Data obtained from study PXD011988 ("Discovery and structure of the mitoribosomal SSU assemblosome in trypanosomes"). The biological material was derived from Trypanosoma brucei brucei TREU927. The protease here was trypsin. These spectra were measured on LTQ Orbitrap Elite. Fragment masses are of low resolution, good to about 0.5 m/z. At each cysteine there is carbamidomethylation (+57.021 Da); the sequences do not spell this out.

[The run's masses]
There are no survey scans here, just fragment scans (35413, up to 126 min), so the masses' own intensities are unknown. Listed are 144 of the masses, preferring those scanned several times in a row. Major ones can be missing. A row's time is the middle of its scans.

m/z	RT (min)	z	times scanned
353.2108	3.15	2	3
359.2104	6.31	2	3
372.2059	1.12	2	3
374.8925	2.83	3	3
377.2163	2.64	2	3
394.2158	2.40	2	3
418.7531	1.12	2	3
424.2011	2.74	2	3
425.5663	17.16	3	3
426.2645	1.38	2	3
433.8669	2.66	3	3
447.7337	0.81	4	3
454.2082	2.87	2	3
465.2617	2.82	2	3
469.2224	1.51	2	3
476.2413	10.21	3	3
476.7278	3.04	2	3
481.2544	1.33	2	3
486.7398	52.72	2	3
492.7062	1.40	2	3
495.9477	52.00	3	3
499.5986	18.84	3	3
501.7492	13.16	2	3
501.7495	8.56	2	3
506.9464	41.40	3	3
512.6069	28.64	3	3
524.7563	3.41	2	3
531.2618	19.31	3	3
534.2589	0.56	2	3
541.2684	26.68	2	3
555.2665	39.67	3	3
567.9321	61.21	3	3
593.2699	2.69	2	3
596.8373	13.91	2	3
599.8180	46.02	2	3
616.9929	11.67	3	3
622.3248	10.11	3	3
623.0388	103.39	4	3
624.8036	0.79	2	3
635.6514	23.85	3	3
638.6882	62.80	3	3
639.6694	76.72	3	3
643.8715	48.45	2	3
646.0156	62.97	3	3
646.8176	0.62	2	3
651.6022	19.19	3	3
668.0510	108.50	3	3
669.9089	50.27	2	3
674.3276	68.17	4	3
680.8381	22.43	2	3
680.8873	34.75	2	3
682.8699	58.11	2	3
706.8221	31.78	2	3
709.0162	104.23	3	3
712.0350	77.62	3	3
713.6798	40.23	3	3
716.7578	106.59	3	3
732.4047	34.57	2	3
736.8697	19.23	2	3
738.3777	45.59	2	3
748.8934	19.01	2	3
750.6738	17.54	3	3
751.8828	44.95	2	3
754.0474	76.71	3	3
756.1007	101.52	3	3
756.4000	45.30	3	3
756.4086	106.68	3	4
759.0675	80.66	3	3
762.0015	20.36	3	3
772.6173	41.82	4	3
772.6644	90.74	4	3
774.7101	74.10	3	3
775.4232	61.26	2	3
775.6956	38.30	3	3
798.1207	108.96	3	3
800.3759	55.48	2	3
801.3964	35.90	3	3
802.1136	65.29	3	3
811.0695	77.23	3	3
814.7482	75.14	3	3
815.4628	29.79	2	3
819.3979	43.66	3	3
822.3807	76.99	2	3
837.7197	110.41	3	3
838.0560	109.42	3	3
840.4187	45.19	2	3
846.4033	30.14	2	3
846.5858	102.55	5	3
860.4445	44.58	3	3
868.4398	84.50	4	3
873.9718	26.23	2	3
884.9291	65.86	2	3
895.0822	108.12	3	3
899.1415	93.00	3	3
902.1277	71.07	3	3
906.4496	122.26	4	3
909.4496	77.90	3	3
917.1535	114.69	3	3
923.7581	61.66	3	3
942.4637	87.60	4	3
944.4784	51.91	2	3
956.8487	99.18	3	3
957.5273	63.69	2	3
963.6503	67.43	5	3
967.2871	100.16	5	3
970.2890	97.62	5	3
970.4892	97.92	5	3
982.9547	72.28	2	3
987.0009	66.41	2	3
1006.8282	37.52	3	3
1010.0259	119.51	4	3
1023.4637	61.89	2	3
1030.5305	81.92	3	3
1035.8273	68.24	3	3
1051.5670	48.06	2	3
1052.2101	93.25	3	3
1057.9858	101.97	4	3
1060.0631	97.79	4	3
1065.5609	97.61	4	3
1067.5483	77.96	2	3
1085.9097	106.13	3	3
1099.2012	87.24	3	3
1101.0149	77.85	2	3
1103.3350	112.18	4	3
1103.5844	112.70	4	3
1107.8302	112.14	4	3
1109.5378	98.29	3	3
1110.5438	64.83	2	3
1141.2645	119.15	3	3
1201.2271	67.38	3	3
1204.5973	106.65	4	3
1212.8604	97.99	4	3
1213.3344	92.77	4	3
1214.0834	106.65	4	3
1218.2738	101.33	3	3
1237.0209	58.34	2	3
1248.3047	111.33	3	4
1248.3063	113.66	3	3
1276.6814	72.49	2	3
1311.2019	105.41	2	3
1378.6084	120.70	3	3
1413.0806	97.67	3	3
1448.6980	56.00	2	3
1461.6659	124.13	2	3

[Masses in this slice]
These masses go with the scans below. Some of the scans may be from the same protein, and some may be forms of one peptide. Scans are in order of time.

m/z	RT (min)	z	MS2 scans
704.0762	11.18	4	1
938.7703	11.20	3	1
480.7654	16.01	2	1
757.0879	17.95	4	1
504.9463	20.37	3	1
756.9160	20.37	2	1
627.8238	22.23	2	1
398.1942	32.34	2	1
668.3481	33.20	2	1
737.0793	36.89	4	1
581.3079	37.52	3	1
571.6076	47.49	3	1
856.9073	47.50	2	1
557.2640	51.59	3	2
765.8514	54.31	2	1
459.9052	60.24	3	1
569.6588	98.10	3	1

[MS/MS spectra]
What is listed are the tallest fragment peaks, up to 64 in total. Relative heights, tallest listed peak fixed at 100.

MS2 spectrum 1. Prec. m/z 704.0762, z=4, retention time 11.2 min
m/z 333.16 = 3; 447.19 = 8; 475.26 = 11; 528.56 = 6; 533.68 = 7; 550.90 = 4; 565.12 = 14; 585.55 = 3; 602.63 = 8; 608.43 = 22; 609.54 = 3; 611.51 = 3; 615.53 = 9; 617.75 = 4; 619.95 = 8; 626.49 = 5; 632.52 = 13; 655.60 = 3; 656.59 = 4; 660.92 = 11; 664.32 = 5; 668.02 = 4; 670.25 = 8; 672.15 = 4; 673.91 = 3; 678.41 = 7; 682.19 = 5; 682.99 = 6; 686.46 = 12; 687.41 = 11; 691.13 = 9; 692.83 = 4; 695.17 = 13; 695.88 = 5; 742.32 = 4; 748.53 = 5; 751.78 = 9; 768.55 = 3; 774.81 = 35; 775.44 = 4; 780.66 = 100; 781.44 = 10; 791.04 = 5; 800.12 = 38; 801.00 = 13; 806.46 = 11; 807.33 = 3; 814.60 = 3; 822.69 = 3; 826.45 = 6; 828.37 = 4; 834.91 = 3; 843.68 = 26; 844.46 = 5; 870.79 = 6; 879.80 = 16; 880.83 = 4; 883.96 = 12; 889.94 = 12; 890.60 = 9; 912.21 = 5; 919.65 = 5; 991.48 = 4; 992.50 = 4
Fragment annotation: 333.16 = y3, 806.46 = y7, 919.65 = y8, 751.78 = y13^2, 800.12 = y14^2, 843.68 = y15^2, 912.21 = y16^2, 780.66 = y22^3, 475.26 = b4, 828.37 = b9, 991.48 = b10, 565.12 = b11^2, 879.80 = b17^2, 632.52 = b18^3, 670.25 = b19^3, 889.94 = b25^3, 608.43 = b12^2 or y16^3, 686.46 = b7 or y18^3, 774.81 = y22-18^3 or y22-17^3, 807.33 = y7 iso1
Rank 1: SSYHPGGAAYHSPPGYQHISKEEADK [firm]
Source protein: Chaperone protein DNAJ, putative (Tb11.03.0110, Q387E9)

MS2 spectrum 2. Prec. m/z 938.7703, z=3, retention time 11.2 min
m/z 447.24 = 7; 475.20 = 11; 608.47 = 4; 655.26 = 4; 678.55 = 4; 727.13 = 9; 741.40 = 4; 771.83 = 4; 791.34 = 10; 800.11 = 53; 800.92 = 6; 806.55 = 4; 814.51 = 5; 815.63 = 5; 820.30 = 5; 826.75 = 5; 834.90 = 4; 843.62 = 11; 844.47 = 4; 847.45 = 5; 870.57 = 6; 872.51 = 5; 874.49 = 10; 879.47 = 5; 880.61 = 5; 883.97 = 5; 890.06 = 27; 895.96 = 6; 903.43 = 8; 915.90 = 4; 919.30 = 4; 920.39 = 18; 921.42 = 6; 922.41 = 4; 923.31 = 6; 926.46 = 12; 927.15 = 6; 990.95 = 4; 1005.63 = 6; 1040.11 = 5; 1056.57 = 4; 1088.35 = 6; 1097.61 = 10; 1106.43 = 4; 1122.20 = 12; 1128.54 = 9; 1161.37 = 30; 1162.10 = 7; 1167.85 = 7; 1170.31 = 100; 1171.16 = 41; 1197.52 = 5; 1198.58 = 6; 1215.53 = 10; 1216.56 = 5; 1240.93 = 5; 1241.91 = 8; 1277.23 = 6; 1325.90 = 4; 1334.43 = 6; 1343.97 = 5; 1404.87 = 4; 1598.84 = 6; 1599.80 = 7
Fragment annotation: 1056.57 = y9, 1404.87 = y12, 1598.84 = y14, 800.11 = y14^2, 843.62 = y15^2, 1170.31 = y22^2, 475.20 = b4, 1128.54 = b11, 1215.53 = b12, 815.63 = b16^2, 879.47 = b17^2, 890.06 = b25^3, 1161.37 = y22-18^2, 874.49 = y24-18^3, 1197.52 = b12-18, 791.34 = y14-18^2 or y14-17^2, 1216.56 = b12 iso1, 1599.80 = y14 iso1
Rank 1: SSYHPGGAAYHSPPGYQHISKEEADK at M+1 [good]
Source protein: Chaperone protein DNAJ, putative (Tb11.03.0110, Q387E9)

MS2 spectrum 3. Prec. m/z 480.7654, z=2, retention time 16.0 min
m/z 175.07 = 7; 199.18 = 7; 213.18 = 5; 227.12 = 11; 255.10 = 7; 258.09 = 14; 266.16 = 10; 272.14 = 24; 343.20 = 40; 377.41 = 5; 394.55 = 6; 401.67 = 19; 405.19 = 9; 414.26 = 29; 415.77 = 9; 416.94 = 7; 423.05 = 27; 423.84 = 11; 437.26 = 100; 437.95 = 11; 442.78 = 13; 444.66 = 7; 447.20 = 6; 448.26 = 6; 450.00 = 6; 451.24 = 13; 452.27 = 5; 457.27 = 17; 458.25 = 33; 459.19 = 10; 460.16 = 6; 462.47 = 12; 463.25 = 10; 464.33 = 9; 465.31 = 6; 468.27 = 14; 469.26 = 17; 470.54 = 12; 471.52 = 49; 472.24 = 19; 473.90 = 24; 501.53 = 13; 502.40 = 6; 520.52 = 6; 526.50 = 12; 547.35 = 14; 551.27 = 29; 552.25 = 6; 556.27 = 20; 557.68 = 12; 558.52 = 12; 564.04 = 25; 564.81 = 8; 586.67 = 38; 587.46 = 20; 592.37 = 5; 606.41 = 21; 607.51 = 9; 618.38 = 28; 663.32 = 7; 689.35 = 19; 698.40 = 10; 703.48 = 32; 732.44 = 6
Fragment annotation: 175.07 = y1, 272.14 = y2, 343.20 = y3, 414.26 = y4, 556.27 = y6, 703.48 = y7, 437.26 = y9^2, 258.09 = b3, 405.19 = b4, 547.35 = b6, 618.38 = b7, 689.35 = b8, 255.10 = y2-17, 468.27 = y5-17, 458.25 = b5-18, 471.52 = prec-18^2, 459.19 = b5-18 iso1
Rank 1: SAVFAAAAPR [firm]
Source protein: RNA editing complex protein MP46 (Tb11.02.0490, Q386L2)

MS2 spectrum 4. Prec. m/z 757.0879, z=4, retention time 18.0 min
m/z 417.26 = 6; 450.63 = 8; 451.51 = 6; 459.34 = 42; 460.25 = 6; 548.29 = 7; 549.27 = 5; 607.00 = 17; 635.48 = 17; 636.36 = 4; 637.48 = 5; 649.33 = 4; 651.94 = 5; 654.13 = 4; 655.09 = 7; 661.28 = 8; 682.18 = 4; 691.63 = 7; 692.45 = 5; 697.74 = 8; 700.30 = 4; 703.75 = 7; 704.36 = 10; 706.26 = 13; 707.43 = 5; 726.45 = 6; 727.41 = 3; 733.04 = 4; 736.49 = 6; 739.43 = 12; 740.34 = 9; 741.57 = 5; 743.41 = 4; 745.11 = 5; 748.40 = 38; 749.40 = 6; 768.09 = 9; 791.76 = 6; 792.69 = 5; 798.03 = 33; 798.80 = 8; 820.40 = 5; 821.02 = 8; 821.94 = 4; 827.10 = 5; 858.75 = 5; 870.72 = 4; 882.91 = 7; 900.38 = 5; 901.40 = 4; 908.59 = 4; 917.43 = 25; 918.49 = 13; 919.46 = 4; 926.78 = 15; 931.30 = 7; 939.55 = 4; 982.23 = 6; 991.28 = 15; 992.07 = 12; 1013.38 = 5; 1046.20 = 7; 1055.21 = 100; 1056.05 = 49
Fragment annotation: 417.26 = y3, 548.29 = y4, 635.48 = y5, 706.26 = y6, 820.40 = y7, 917.43 = y8, 459.34 = y8^2, 991.28 = b18^2, 1055.21 = b19^2, 798.03 = b22^3, 926.78 = b17^2 or y25^3, 636.36 = y5 iso1, 707.43 = y6 iso1, 918.49 = y8 iso1
Rank 1: TFTDSHGNTYTVHTTTSEQPNASMNQR [good]
Source protein: Chaperone protein DNAJ, putative (Tb11.03.0110, Q387E9)

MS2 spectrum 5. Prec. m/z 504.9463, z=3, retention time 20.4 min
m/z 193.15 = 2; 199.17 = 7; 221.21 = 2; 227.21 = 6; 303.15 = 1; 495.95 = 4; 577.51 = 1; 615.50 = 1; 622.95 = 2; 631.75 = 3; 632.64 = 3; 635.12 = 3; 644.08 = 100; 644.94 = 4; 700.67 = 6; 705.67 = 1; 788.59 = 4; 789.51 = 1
Fragment annotation: 644.08 = y12^2, 700.67 = y13^2, 227.21 = b2, 199.17 = a2
Rank 1: LLGVKPDASQDEIK [good]
Source protein: Chaperone protein DNAJ, putative (Tb11.03.0110, Q387E9)

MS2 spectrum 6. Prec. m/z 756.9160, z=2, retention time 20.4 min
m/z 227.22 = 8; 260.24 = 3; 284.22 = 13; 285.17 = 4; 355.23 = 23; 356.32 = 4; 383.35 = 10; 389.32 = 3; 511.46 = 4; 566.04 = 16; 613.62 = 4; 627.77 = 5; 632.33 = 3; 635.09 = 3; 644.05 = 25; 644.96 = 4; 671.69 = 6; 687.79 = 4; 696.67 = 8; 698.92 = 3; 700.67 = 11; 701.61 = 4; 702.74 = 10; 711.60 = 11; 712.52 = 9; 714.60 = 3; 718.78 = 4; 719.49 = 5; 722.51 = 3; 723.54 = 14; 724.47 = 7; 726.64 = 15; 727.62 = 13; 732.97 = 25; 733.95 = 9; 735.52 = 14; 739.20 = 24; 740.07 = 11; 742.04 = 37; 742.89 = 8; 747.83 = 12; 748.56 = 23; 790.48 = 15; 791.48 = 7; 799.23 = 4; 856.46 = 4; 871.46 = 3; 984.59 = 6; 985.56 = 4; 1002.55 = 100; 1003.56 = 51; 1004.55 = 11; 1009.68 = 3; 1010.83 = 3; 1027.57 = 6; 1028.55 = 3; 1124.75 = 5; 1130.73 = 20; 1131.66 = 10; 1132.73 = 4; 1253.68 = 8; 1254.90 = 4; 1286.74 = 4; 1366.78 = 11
The same neutral mass as scan 5, in a different charge state and at about the same time. The peaks in common include scan 5's b2, y12^2 and y13^2.
Fragment annotation: 260.24 = y2, 389.32 = y3, 632.33 = y5, 719.49 = y6, 790.48 = y7, 1002.55 = y9, 1130.73 = y10, 566.04 = y10^2, 1286.74 = y12, 644.05 = y12^2, 700.67 = y13^2, 227.22 = b2, 284.22 = b3, 383.35 = b4, 511.46 = b5, 723.54 = b7, 1009.68 = b10, 1124.75 = b11, 1253.68 = b12, 1366.78 = b13, 984.59 = y9-18, 747.83 = prec-18^2, 724.47 = b7 iso1, 791.48 = y7 iso1, 1003.56 = y9 iso1, 1131.66 = y10 iso1
Rank 1: LLGVKPDASQDEIK [firm]
Source protein: Chaperone protein DNAJ, putative (Tb11.03.0110, Q387E9)

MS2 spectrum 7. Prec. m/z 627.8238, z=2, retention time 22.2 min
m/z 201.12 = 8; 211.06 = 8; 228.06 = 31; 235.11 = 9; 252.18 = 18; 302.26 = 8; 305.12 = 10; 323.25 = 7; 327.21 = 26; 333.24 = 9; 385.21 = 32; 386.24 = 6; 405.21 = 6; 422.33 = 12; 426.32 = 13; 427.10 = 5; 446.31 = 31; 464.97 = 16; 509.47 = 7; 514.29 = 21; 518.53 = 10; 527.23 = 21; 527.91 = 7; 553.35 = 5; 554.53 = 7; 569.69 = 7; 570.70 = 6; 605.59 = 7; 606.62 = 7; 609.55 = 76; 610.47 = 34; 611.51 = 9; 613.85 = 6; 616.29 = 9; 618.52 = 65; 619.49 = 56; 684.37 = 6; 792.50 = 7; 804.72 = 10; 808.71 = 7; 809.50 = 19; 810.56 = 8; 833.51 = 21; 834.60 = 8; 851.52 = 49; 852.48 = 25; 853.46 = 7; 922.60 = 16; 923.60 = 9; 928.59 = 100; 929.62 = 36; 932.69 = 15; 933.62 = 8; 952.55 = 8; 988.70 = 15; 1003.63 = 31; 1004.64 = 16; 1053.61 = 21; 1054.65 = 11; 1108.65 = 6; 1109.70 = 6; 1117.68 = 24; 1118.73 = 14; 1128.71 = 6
Fragment annotation: 333.24 = y2, 446.31 = y3, 833.51 = y6, 932.69 = y7, 1003.63 = y8, 1117.68 = y9, 252.18 = b2, 323.25 = b3, 422.33 = b4, 553.35 = b5, 809.50 = b7, 922.60 = b8, 1108.65 = b9, 684.37 = y5-18, 235.11 = b2-17, 305.12 = b3-18, 405.21 = b4-17, 792.50 = b7-17, 618.52 = prec-18^2, 810.56 = b7 iso1, 834.60 = y6 iso1, 923.60 = b8 iso1, 933.62 = y7 iso1, 1004.64 = y8 iso1, 1118.73 = y9 iso1
Rank 1: HNAVMQQLWK [firm]
Source protein: RNA editing complex protein MP46 (Tb11.02.0490, Q386L2)

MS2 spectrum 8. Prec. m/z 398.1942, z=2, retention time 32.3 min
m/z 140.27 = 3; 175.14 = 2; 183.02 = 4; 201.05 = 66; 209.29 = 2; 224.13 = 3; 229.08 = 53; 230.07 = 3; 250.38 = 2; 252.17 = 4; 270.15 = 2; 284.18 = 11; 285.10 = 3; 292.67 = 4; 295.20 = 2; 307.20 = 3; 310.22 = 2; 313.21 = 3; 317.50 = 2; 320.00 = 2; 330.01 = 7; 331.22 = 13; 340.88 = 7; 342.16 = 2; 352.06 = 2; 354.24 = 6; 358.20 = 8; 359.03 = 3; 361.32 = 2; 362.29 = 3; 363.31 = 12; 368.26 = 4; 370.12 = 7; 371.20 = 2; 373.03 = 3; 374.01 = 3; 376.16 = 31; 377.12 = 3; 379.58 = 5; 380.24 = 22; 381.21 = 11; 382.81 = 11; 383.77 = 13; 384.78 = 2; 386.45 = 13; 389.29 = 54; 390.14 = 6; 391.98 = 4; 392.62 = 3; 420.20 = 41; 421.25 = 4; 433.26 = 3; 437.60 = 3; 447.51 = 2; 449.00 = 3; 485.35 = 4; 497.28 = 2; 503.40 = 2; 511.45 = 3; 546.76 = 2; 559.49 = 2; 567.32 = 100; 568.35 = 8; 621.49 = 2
Fragment annotation: 175.14 = y1, 363.31 = y3, 420.20 = y4, 567.32 = y5, 284.18 = y5^2, 229.08 = b2, 376.16 = b3, 433.26 = b4, 358.20 = b3-18, 201.05 = a2, 389.29 = prec-18^2, 377.12 = b3 iso1, 421.25 = y4 iso1, 568.35 = y5 iso1
Rank 1: DLFGGMR [firm]
Source protein: Chaperone protein DNAJ, putative (Tb11.03.0110, Q387E9)

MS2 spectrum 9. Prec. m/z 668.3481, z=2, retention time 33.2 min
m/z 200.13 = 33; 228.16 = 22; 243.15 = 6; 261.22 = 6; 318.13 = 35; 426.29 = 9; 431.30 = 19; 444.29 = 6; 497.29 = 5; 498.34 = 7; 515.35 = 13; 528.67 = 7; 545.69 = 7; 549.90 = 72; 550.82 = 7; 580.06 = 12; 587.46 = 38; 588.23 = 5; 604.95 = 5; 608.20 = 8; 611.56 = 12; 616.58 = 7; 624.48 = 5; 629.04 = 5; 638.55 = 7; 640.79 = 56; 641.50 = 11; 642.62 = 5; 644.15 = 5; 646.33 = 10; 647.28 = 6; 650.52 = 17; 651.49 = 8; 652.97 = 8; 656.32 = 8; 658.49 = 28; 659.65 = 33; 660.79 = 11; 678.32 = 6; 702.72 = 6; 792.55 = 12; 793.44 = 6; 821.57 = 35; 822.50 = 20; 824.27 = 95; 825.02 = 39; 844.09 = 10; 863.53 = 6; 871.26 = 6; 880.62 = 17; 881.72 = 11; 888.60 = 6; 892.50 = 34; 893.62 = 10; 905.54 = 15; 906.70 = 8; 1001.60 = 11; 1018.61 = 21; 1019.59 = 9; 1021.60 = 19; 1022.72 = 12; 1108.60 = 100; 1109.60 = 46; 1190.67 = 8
Fragment annotation: 261.22 = y2, 318.13 = y3, 431.30 = y4, 658.49 = y6, 821.57 = y7, 892.50 = y8, 1021.60 = y9, 1108.60 = y10, 611.56 = y11^2, 228.16 = b2, 444.29 = b4, 515.35 = b5, 678.32 = b6, 792.55 = b7, 905.54 = b8, 1018.61 = b9, 243.15 = y2-18, 641.50 = y6-17, 426.29 = b4-18, 497.29 = b5-18, 498.34 = b5-17, 888.60 = b8-17, 1001.60 = b9-17, 200.13 = a2, 659.65 = prec-18^2, 642.62 = y6-17 iso1, 793.44 = b7 iso1, 822.50 = y7 iso1, 893.62 = y8 iso1, 906.70 = b8 iso1, 1019.59 = b9 iso1, 1022.72 = y9 iso1, 1109.60 = y10 iso1
Rank 1: NISEAYNIIGNK [firm]
Source protein: Chaperone protein DNAJ, putative (Tb11.03.0110, Q387E9)

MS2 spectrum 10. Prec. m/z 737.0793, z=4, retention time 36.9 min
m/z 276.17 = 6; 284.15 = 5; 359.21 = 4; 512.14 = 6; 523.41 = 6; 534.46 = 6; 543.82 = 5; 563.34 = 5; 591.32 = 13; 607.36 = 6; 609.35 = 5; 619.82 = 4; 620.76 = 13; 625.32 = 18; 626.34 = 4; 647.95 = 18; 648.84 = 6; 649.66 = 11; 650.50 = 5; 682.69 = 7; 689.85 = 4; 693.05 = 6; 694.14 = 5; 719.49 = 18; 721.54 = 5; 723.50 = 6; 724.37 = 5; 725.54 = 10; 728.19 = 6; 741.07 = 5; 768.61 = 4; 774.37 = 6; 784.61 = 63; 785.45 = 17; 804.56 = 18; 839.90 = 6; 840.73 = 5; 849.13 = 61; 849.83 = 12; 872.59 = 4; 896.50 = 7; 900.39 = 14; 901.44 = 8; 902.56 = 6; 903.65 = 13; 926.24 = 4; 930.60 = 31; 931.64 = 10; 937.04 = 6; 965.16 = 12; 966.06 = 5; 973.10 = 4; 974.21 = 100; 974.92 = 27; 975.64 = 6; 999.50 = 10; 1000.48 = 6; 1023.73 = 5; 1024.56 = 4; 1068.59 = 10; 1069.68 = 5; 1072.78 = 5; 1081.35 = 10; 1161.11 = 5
Fragment annotation: 359.21 = y3, 647.95 = y12^2, 741.07 = y13^2, 784.61 = y14^2, 849.13 = y15^2, 930.60 = y16^2, 620.76 = y16^3, 974.21 = y17^2, 649.66 = y17^3, 1023.73 = y18^2, 1161.11 = y20^2, 849.83 = y22^3, 625.32 = b5, 900.39 = b7, 999.50 = b8, 543.82 = b9^2, 689.85 = b11^2, 896.50 = y8-18, 965.16 = y17-18^2, 607.36 = b5-18, 1081.35 = y19^2 or b18^2, 626.34 = b5 iso1, 901.44 = b7 iso1, 1000.48 = b8 iso1
Rank 1: HTCLLCDVSYESWGDHAESTTHIAR [firm]
Source protein: RNA editing complex protein MP46 (Tb11.02.0490, Q386L2)

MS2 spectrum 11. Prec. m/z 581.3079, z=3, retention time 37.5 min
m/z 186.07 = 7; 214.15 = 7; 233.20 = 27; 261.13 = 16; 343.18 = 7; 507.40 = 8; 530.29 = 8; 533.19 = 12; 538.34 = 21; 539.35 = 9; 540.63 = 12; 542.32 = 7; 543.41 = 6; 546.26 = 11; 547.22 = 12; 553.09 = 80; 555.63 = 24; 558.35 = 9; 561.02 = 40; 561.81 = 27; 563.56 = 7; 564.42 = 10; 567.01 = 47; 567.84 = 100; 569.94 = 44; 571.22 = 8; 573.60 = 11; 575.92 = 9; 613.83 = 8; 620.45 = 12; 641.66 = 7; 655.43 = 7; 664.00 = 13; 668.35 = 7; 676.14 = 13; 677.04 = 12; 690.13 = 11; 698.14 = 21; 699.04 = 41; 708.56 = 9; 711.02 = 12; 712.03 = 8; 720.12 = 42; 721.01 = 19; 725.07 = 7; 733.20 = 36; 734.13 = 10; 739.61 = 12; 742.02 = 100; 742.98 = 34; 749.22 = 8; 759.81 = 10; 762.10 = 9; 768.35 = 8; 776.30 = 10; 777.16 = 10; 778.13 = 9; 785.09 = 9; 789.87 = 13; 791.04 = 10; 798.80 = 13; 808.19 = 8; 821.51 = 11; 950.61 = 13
Fragment annotation: no ion series assigned
Rank 1: no peptide assigned

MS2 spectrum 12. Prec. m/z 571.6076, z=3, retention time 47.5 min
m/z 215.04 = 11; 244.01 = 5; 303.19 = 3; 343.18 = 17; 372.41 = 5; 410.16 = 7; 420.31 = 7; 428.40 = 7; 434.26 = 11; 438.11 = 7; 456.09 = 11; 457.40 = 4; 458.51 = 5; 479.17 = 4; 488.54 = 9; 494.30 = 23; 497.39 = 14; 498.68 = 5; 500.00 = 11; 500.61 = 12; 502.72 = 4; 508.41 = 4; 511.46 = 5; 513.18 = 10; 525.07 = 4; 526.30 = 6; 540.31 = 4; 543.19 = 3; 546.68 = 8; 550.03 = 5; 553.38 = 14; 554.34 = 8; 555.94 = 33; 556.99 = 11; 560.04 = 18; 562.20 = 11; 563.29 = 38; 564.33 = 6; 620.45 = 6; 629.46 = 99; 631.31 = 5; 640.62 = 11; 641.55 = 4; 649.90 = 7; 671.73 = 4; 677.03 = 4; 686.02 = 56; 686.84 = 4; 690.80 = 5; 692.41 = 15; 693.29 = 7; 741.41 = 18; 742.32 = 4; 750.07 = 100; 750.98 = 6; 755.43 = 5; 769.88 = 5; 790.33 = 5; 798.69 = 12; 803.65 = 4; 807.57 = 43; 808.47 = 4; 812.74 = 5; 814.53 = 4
Fragment annotation: 303.19 = y2, 434.26 = y3, 563.29 = y4, 692.41 = y5, 555.94 = y8^2, 629.46 = y9^2, 686.02 = y10^2, 750.07 = y11^2, 500.61 = y11^3, 807.57 = y12^2, 215.04 = b2, 343.18 = b3, 456.09 = b4, 640.62 = b10^2, 769.88 = b12^2, 564.33 = y4 iso1, 693.29 = y5 iso1
Rank 1: VDQIFRDFEEMQR [firm]
Source protein: Chaperone protein DNAJ, putative (Tb11.03.0110, Q387E9)

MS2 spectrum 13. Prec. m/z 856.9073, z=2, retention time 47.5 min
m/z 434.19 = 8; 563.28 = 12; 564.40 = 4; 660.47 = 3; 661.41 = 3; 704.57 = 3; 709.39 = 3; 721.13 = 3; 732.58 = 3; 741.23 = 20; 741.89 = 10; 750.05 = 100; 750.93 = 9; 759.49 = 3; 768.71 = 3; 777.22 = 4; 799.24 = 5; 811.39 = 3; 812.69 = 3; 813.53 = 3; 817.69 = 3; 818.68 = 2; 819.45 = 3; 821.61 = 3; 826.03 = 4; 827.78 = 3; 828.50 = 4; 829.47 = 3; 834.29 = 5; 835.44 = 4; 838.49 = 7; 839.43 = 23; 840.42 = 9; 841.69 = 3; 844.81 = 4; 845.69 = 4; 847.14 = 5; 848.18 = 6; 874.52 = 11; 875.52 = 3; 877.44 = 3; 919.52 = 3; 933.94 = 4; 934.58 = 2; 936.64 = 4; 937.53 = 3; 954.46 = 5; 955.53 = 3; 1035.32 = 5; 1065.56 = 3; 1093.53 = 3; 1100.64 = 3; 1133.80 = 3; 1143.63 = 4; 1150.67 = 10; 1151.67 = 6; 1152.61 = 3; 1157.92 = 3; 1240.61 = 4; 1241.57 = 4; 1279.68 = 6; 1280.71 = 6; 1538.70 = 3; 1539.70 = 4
The same neutral mass as scan 12, in a different charge state and at about the same time. Recurring here: that scan's y3, y4 and y11^2.
Fragment annotation: 434.19 = y3, 563.28 = y4, 839.43 = y6, 954.46 = y7, 750.05 = y11^2, 759.49 = b6, 874.52 = b7, 1150.67 = b9, 1279.68 = b10, 1538.70 = b12, 1093.53 = y8-17, 1240.61 = y9-17, 564.40 = y4 iso1, 840.42 = y6 iso1, 875.52 = b7 iso1, 955.53 = y7 iso1, 1151.67 = b9 iso1, 1241.57 = y9-17 iso1
Rank 1: VDQIFRDFEEMQR [firm]
Source protein: Chaperone protein DNAJ, putative (Tb11.03.0110, Q387E9)

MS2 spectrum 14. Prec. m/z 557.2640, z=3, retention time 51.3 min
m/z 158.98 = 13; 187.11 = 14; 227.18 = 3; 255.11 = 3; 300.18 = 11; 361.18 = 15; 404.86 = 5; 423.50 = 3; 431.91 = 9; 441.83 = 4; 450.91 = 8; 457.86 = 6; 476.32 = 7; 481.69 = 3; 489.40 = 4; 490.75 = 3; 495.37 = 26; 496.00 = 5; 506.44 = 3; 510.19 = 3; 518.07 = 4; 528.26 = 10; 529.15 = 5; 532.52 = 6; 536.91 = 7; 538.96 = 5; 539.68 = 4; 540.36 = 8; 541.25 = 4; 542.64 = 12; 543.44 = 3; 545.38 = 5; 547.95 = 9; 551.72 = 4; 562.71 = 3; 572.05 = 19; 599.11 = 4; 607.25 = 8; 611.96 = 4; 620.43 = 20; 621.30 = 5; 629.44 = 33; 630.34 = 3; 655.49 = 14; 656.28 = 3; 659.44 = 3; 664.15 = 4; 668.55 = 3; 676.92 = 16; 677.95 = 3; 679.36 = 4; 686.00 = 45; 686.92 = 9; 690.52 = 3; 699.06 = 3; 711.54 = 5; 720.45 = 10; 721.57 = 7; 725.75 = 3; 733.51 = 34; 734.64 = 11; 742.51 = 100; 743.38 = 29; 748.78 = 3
Fragment annotation: 361.18 = y2, 733.51 = y6, 686.00 = y11^2, 742.51 = y12^2, 495.37 = y12^3, 300.18 = b2, 655.49 = b11^2, 676.92 = y11-18^2, 158.98 = Imm-W, 734.64 = y6 iso1
Rank 1: WLM[Oxidation]NFTKADGEWR [fair]
Source protein: Uncharacterized protein (Tb07.21H15.350, Q57XS5), if the peptide is right

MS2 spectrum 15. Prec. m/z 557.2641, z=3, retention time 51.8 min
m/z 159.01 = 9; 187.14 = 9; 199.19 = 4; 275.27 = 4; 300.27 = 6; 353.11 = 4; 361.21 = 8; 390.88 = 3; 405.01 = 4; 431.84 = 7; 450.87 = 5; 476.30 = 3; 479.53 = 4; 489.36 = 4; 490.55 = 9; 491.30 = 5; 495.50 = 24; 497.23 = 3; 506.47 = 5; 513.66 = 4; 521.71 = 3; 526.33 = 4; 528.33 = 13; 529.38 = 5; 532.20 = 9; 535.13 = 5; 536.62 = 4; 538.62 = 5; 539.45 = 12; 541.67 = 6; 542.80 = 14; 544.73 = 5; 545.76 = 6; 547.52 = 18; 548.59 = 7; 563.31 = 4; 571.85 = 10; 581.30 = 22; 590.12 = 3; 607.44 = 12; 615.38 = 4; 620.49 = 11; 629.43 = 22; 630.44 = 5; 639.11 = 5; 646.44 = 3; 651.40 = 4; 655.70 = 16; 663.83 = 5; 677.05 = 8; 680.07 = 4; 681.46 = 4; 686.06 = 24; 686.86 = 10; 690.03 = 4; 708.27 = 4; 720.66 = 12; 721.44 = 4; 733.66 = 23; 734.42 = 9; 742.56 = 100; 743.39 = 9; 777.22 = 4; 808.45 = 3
Fragment annotation: 490.55 = y3, 547.52 = y4, 686.06 = y11^2, 742.56 = y12^2, 300.27 = b2, 655.70 = b11^2, 733.66 = y6 or y12-18^2, 548.59 = y4 iso1
Rank 1: WLM[Oxidation]NFTKADGEWR [fair]
Source protein: Uncharacterized protein (Tb07.21H15.350, Q57XS5), if the peptide is right

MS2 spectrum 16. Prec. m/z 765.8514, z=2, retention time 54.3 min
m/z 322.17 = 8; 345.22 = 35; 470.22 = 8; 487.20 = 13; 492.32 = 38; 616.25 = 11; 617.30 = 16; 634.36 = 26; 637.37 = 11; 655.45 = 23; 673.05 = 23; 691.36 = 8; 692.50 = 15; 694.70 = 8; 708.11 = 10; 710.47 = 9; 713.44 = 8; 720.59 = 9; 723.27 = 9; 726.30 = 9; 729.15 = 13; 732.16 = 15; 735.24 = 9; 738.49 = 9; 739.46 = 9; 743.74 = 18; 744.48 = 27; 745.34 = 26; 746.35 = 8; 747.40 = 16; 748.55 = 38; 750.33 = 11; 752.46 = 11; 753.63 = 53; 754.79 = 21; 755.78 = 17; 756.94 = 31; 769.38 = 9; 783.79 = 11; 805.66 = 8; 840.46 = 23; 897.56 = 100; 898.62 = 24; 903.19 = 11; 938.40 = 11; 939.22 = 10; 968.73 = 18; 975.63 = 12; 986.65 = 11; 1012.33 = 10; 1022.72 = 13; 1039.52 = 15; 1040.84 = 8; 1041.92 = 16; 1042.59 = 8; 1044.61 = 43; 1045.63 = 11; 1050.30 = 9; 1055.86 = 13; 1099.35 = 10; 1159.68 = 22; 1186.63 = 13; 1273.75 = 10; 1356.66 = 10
Fragment annotation: 345.22 = y3, 492.32 = y4, 655.45 = y5, 769.38 = y6, 840.46 = y7, 897.56 = y8, 1044.61 = y9, 1159.68 = y10, 1273.75 = y11, 673.05 = y12^2, 487.20 = b5, 634.36 = b6, 691.36 = b7, 1039.52 = b10, 1186.63 = b11, 1356.66 = b13, 752.46 = y6-17, 470.22 = b5-17, 616.25 = b6-18, 617.30 = b6-17, 744.48 = b8-18, 637.37 = y11^2 or y5-18, 756.94 = prec-18^2, 898.62 = y8 iso1, 1045.63 = y9 iso1
Rank 1: DAANDFGANYFGIR [firm]
Source protein: Chaperone protein DNAJ, putative (Tb11.03.0110, Q387E9)

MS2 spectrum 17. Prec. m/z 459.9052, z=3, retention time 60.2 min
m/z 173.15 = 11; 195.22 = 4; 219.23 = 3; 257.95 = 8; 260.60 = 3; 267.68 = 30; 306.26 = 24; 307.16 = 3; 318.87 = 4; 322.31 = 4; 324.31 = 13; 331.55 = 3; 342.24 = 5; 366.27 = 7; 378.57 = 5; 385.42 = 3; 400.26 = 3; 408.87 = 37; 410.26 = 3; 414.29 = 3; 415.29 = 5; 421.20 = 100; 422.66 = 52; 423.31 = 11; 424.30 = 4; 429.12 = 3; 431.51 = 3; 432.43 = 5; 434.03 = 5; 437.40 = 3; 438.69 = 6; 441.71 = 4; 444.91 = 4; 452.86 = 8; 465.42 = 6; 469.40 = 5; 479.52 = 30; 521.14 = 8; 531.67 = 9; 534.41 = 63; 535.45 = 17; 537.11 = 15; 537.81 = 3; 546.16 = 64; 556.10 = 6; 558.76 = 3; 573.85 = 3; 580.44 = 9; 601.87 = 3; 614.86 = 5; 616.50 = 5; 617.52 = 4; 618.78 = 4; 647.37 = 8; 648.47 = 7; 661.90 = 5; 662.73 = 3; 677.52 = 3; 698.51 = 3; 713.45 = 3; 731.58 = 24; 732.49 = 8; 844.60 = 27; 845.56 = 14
Fragment annotation: 306.26 = y2, 421.20 = y3, 534.41 = y4, 267.68 = y4^2, 647.37 = y5, 324.31 = y5^2, 322.31 = b3, 469.40 = b4, 616.50 = b5, 731.58 = b6, 844.60 = b7, 479.52 = b8^2, 537.11 = b9^2, 422.66 = y10^3 or b7^2, 535.45 = y4 iso1, 732.49 = b6 iso1, 845.56 = b7 iso1
Rank 1: LAHFFDILDMR [firm]
Source protein: RNA editing complex protein MP46 (Tb11.02.0490, Q386L2)

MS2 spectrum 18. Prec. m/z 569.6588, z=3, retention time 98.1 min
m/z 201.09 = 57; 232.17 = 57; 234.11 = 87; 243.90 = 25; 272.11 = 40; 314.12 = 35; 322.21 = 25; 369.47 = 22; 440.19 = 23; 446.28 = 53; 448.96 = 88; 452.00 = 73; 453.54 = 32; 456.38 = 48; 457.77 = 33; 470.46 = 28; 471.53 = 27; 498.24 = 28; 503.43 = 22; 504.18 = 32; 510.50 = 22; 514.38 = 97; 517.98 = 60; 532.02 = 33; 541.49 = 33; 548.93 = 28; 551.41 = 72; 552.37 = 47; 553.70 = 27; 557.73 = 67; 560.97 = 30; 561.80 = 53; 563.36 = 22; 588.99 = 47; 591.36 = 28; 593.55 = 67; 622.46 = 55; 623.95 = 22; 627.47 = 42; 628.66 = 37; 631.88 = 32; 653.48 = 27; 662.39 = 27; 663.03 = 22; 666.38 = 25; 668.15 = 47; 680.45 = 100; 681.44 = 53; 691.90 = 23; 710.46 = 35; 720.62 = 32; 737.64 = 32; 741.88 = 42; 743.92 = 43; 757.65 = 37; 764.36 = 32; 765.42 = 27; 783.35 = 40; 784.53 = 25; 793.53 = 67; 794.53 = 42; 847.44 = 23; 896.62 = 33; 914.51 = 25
Fragment annotation: 234.11 = y2, 446.28 = y4, 593.55 = y5, 680.45 = y6, 793.53 = y7, 201.09 = b2, 272.11 = b3, 627.47 = b6, 914.51 = b9, 457.77 = b9^2, 557.73 = b11^2, 737.64 = b14^2, 548.93 = b11-18^2, 514.38 = b5 or b10^2, 681.44 = y6 iso1, 794.53 = y7 iso1
Rank 1: AEALELSSIISFVLSK [firm]
Source protein: RNA editing complex protein MP46 (Tb11.02.0490, Q386L2)

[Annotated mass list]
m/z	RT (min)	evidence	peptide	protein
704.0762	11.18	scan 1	SSYHPGGAAYHSPPGYQHISKEEADK	Chaperone protein DNAJ, putative (Q387E9)
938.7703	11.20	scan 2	SSYHPGGAAYHSPPGYQHISKEEADK at M+1	Chaperone protein DNAJ, putative (Q387E9)
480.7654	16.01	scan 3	SAVFAAAAPR	RNA editing complex protein MP46 (Q386L2)
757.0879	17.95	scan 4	TFTDSHGNTYTVHTTTSEQPNASMNQR	Chaperone protein DNAJ, putative (Q387E9)
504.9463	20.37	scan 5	LLGVKPDASQDEIK	Chaperone protein DNAJ, putative (Q387E9)
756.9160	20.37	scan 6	LLGVKPDASQDEIK	Chaperone protein DNAJ, putative (Q387E9)
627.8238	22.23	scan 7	HNAVMQQLWK	RNA editing complex protein MP46 (Q386L2)
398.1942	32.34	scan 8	DLFGGMR	Chaperone protein DNAJ, putative (Q387E9)
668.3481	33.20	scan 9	NISEAYNIIGNK	Chaperone protein DNAJ, putative (Q387E9)
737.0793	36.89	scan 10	HTCLLCDVSYESWGDHAESTTHIAR	RNA editing complex protein MP46 (Q386L2)
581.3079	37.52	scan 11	unknown	-
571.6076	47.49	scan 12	VDQIFRDFEEMQR	Chaperone protein DNAJ, putative (Q387E9)
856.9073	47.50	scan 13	VDQIFRDFEEMQR	Chaperone protein DNAJ, putative (Q387E9)
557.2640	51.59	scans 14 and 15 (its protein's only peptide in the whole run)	WLM[Oxidation]NFTKADGEWR (uncertain)	Tb07.21H15.350, if the peptide is right (rests on one peptide)
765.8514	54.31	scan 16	DAANDFGANYFGIR	Chaperone protein DNAJ, putative (Q387E9)
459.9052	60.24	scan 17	LAHFFDILDMR	RNA editing complex protein MP46 (Q386L2)
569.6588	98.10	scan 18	AEALELSSIISFVLSK	RNA editing complex protein MP46 (Q386L2)

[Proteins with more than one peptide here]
- Scans 1, 2, 4, 5, 6, 8, 9, 12, 13 and 16: 7 peptides of Chaperone protein DNAJ, putative (Tb11.03.0110, Q387E9). These scans cover residues 84-97, 123-134, 156-181, 185-204, 249-275 and 305-318 of its 371 residues.
- Scans 3, 7, 10, 17 and 18: 5 peptides of RNA editing complex protein MP46 (Tb11.02.0490, Q386L2). These scans cover residues 49-73, 86-95, 182-197, 200-210 and 399-408 of its 414 residues.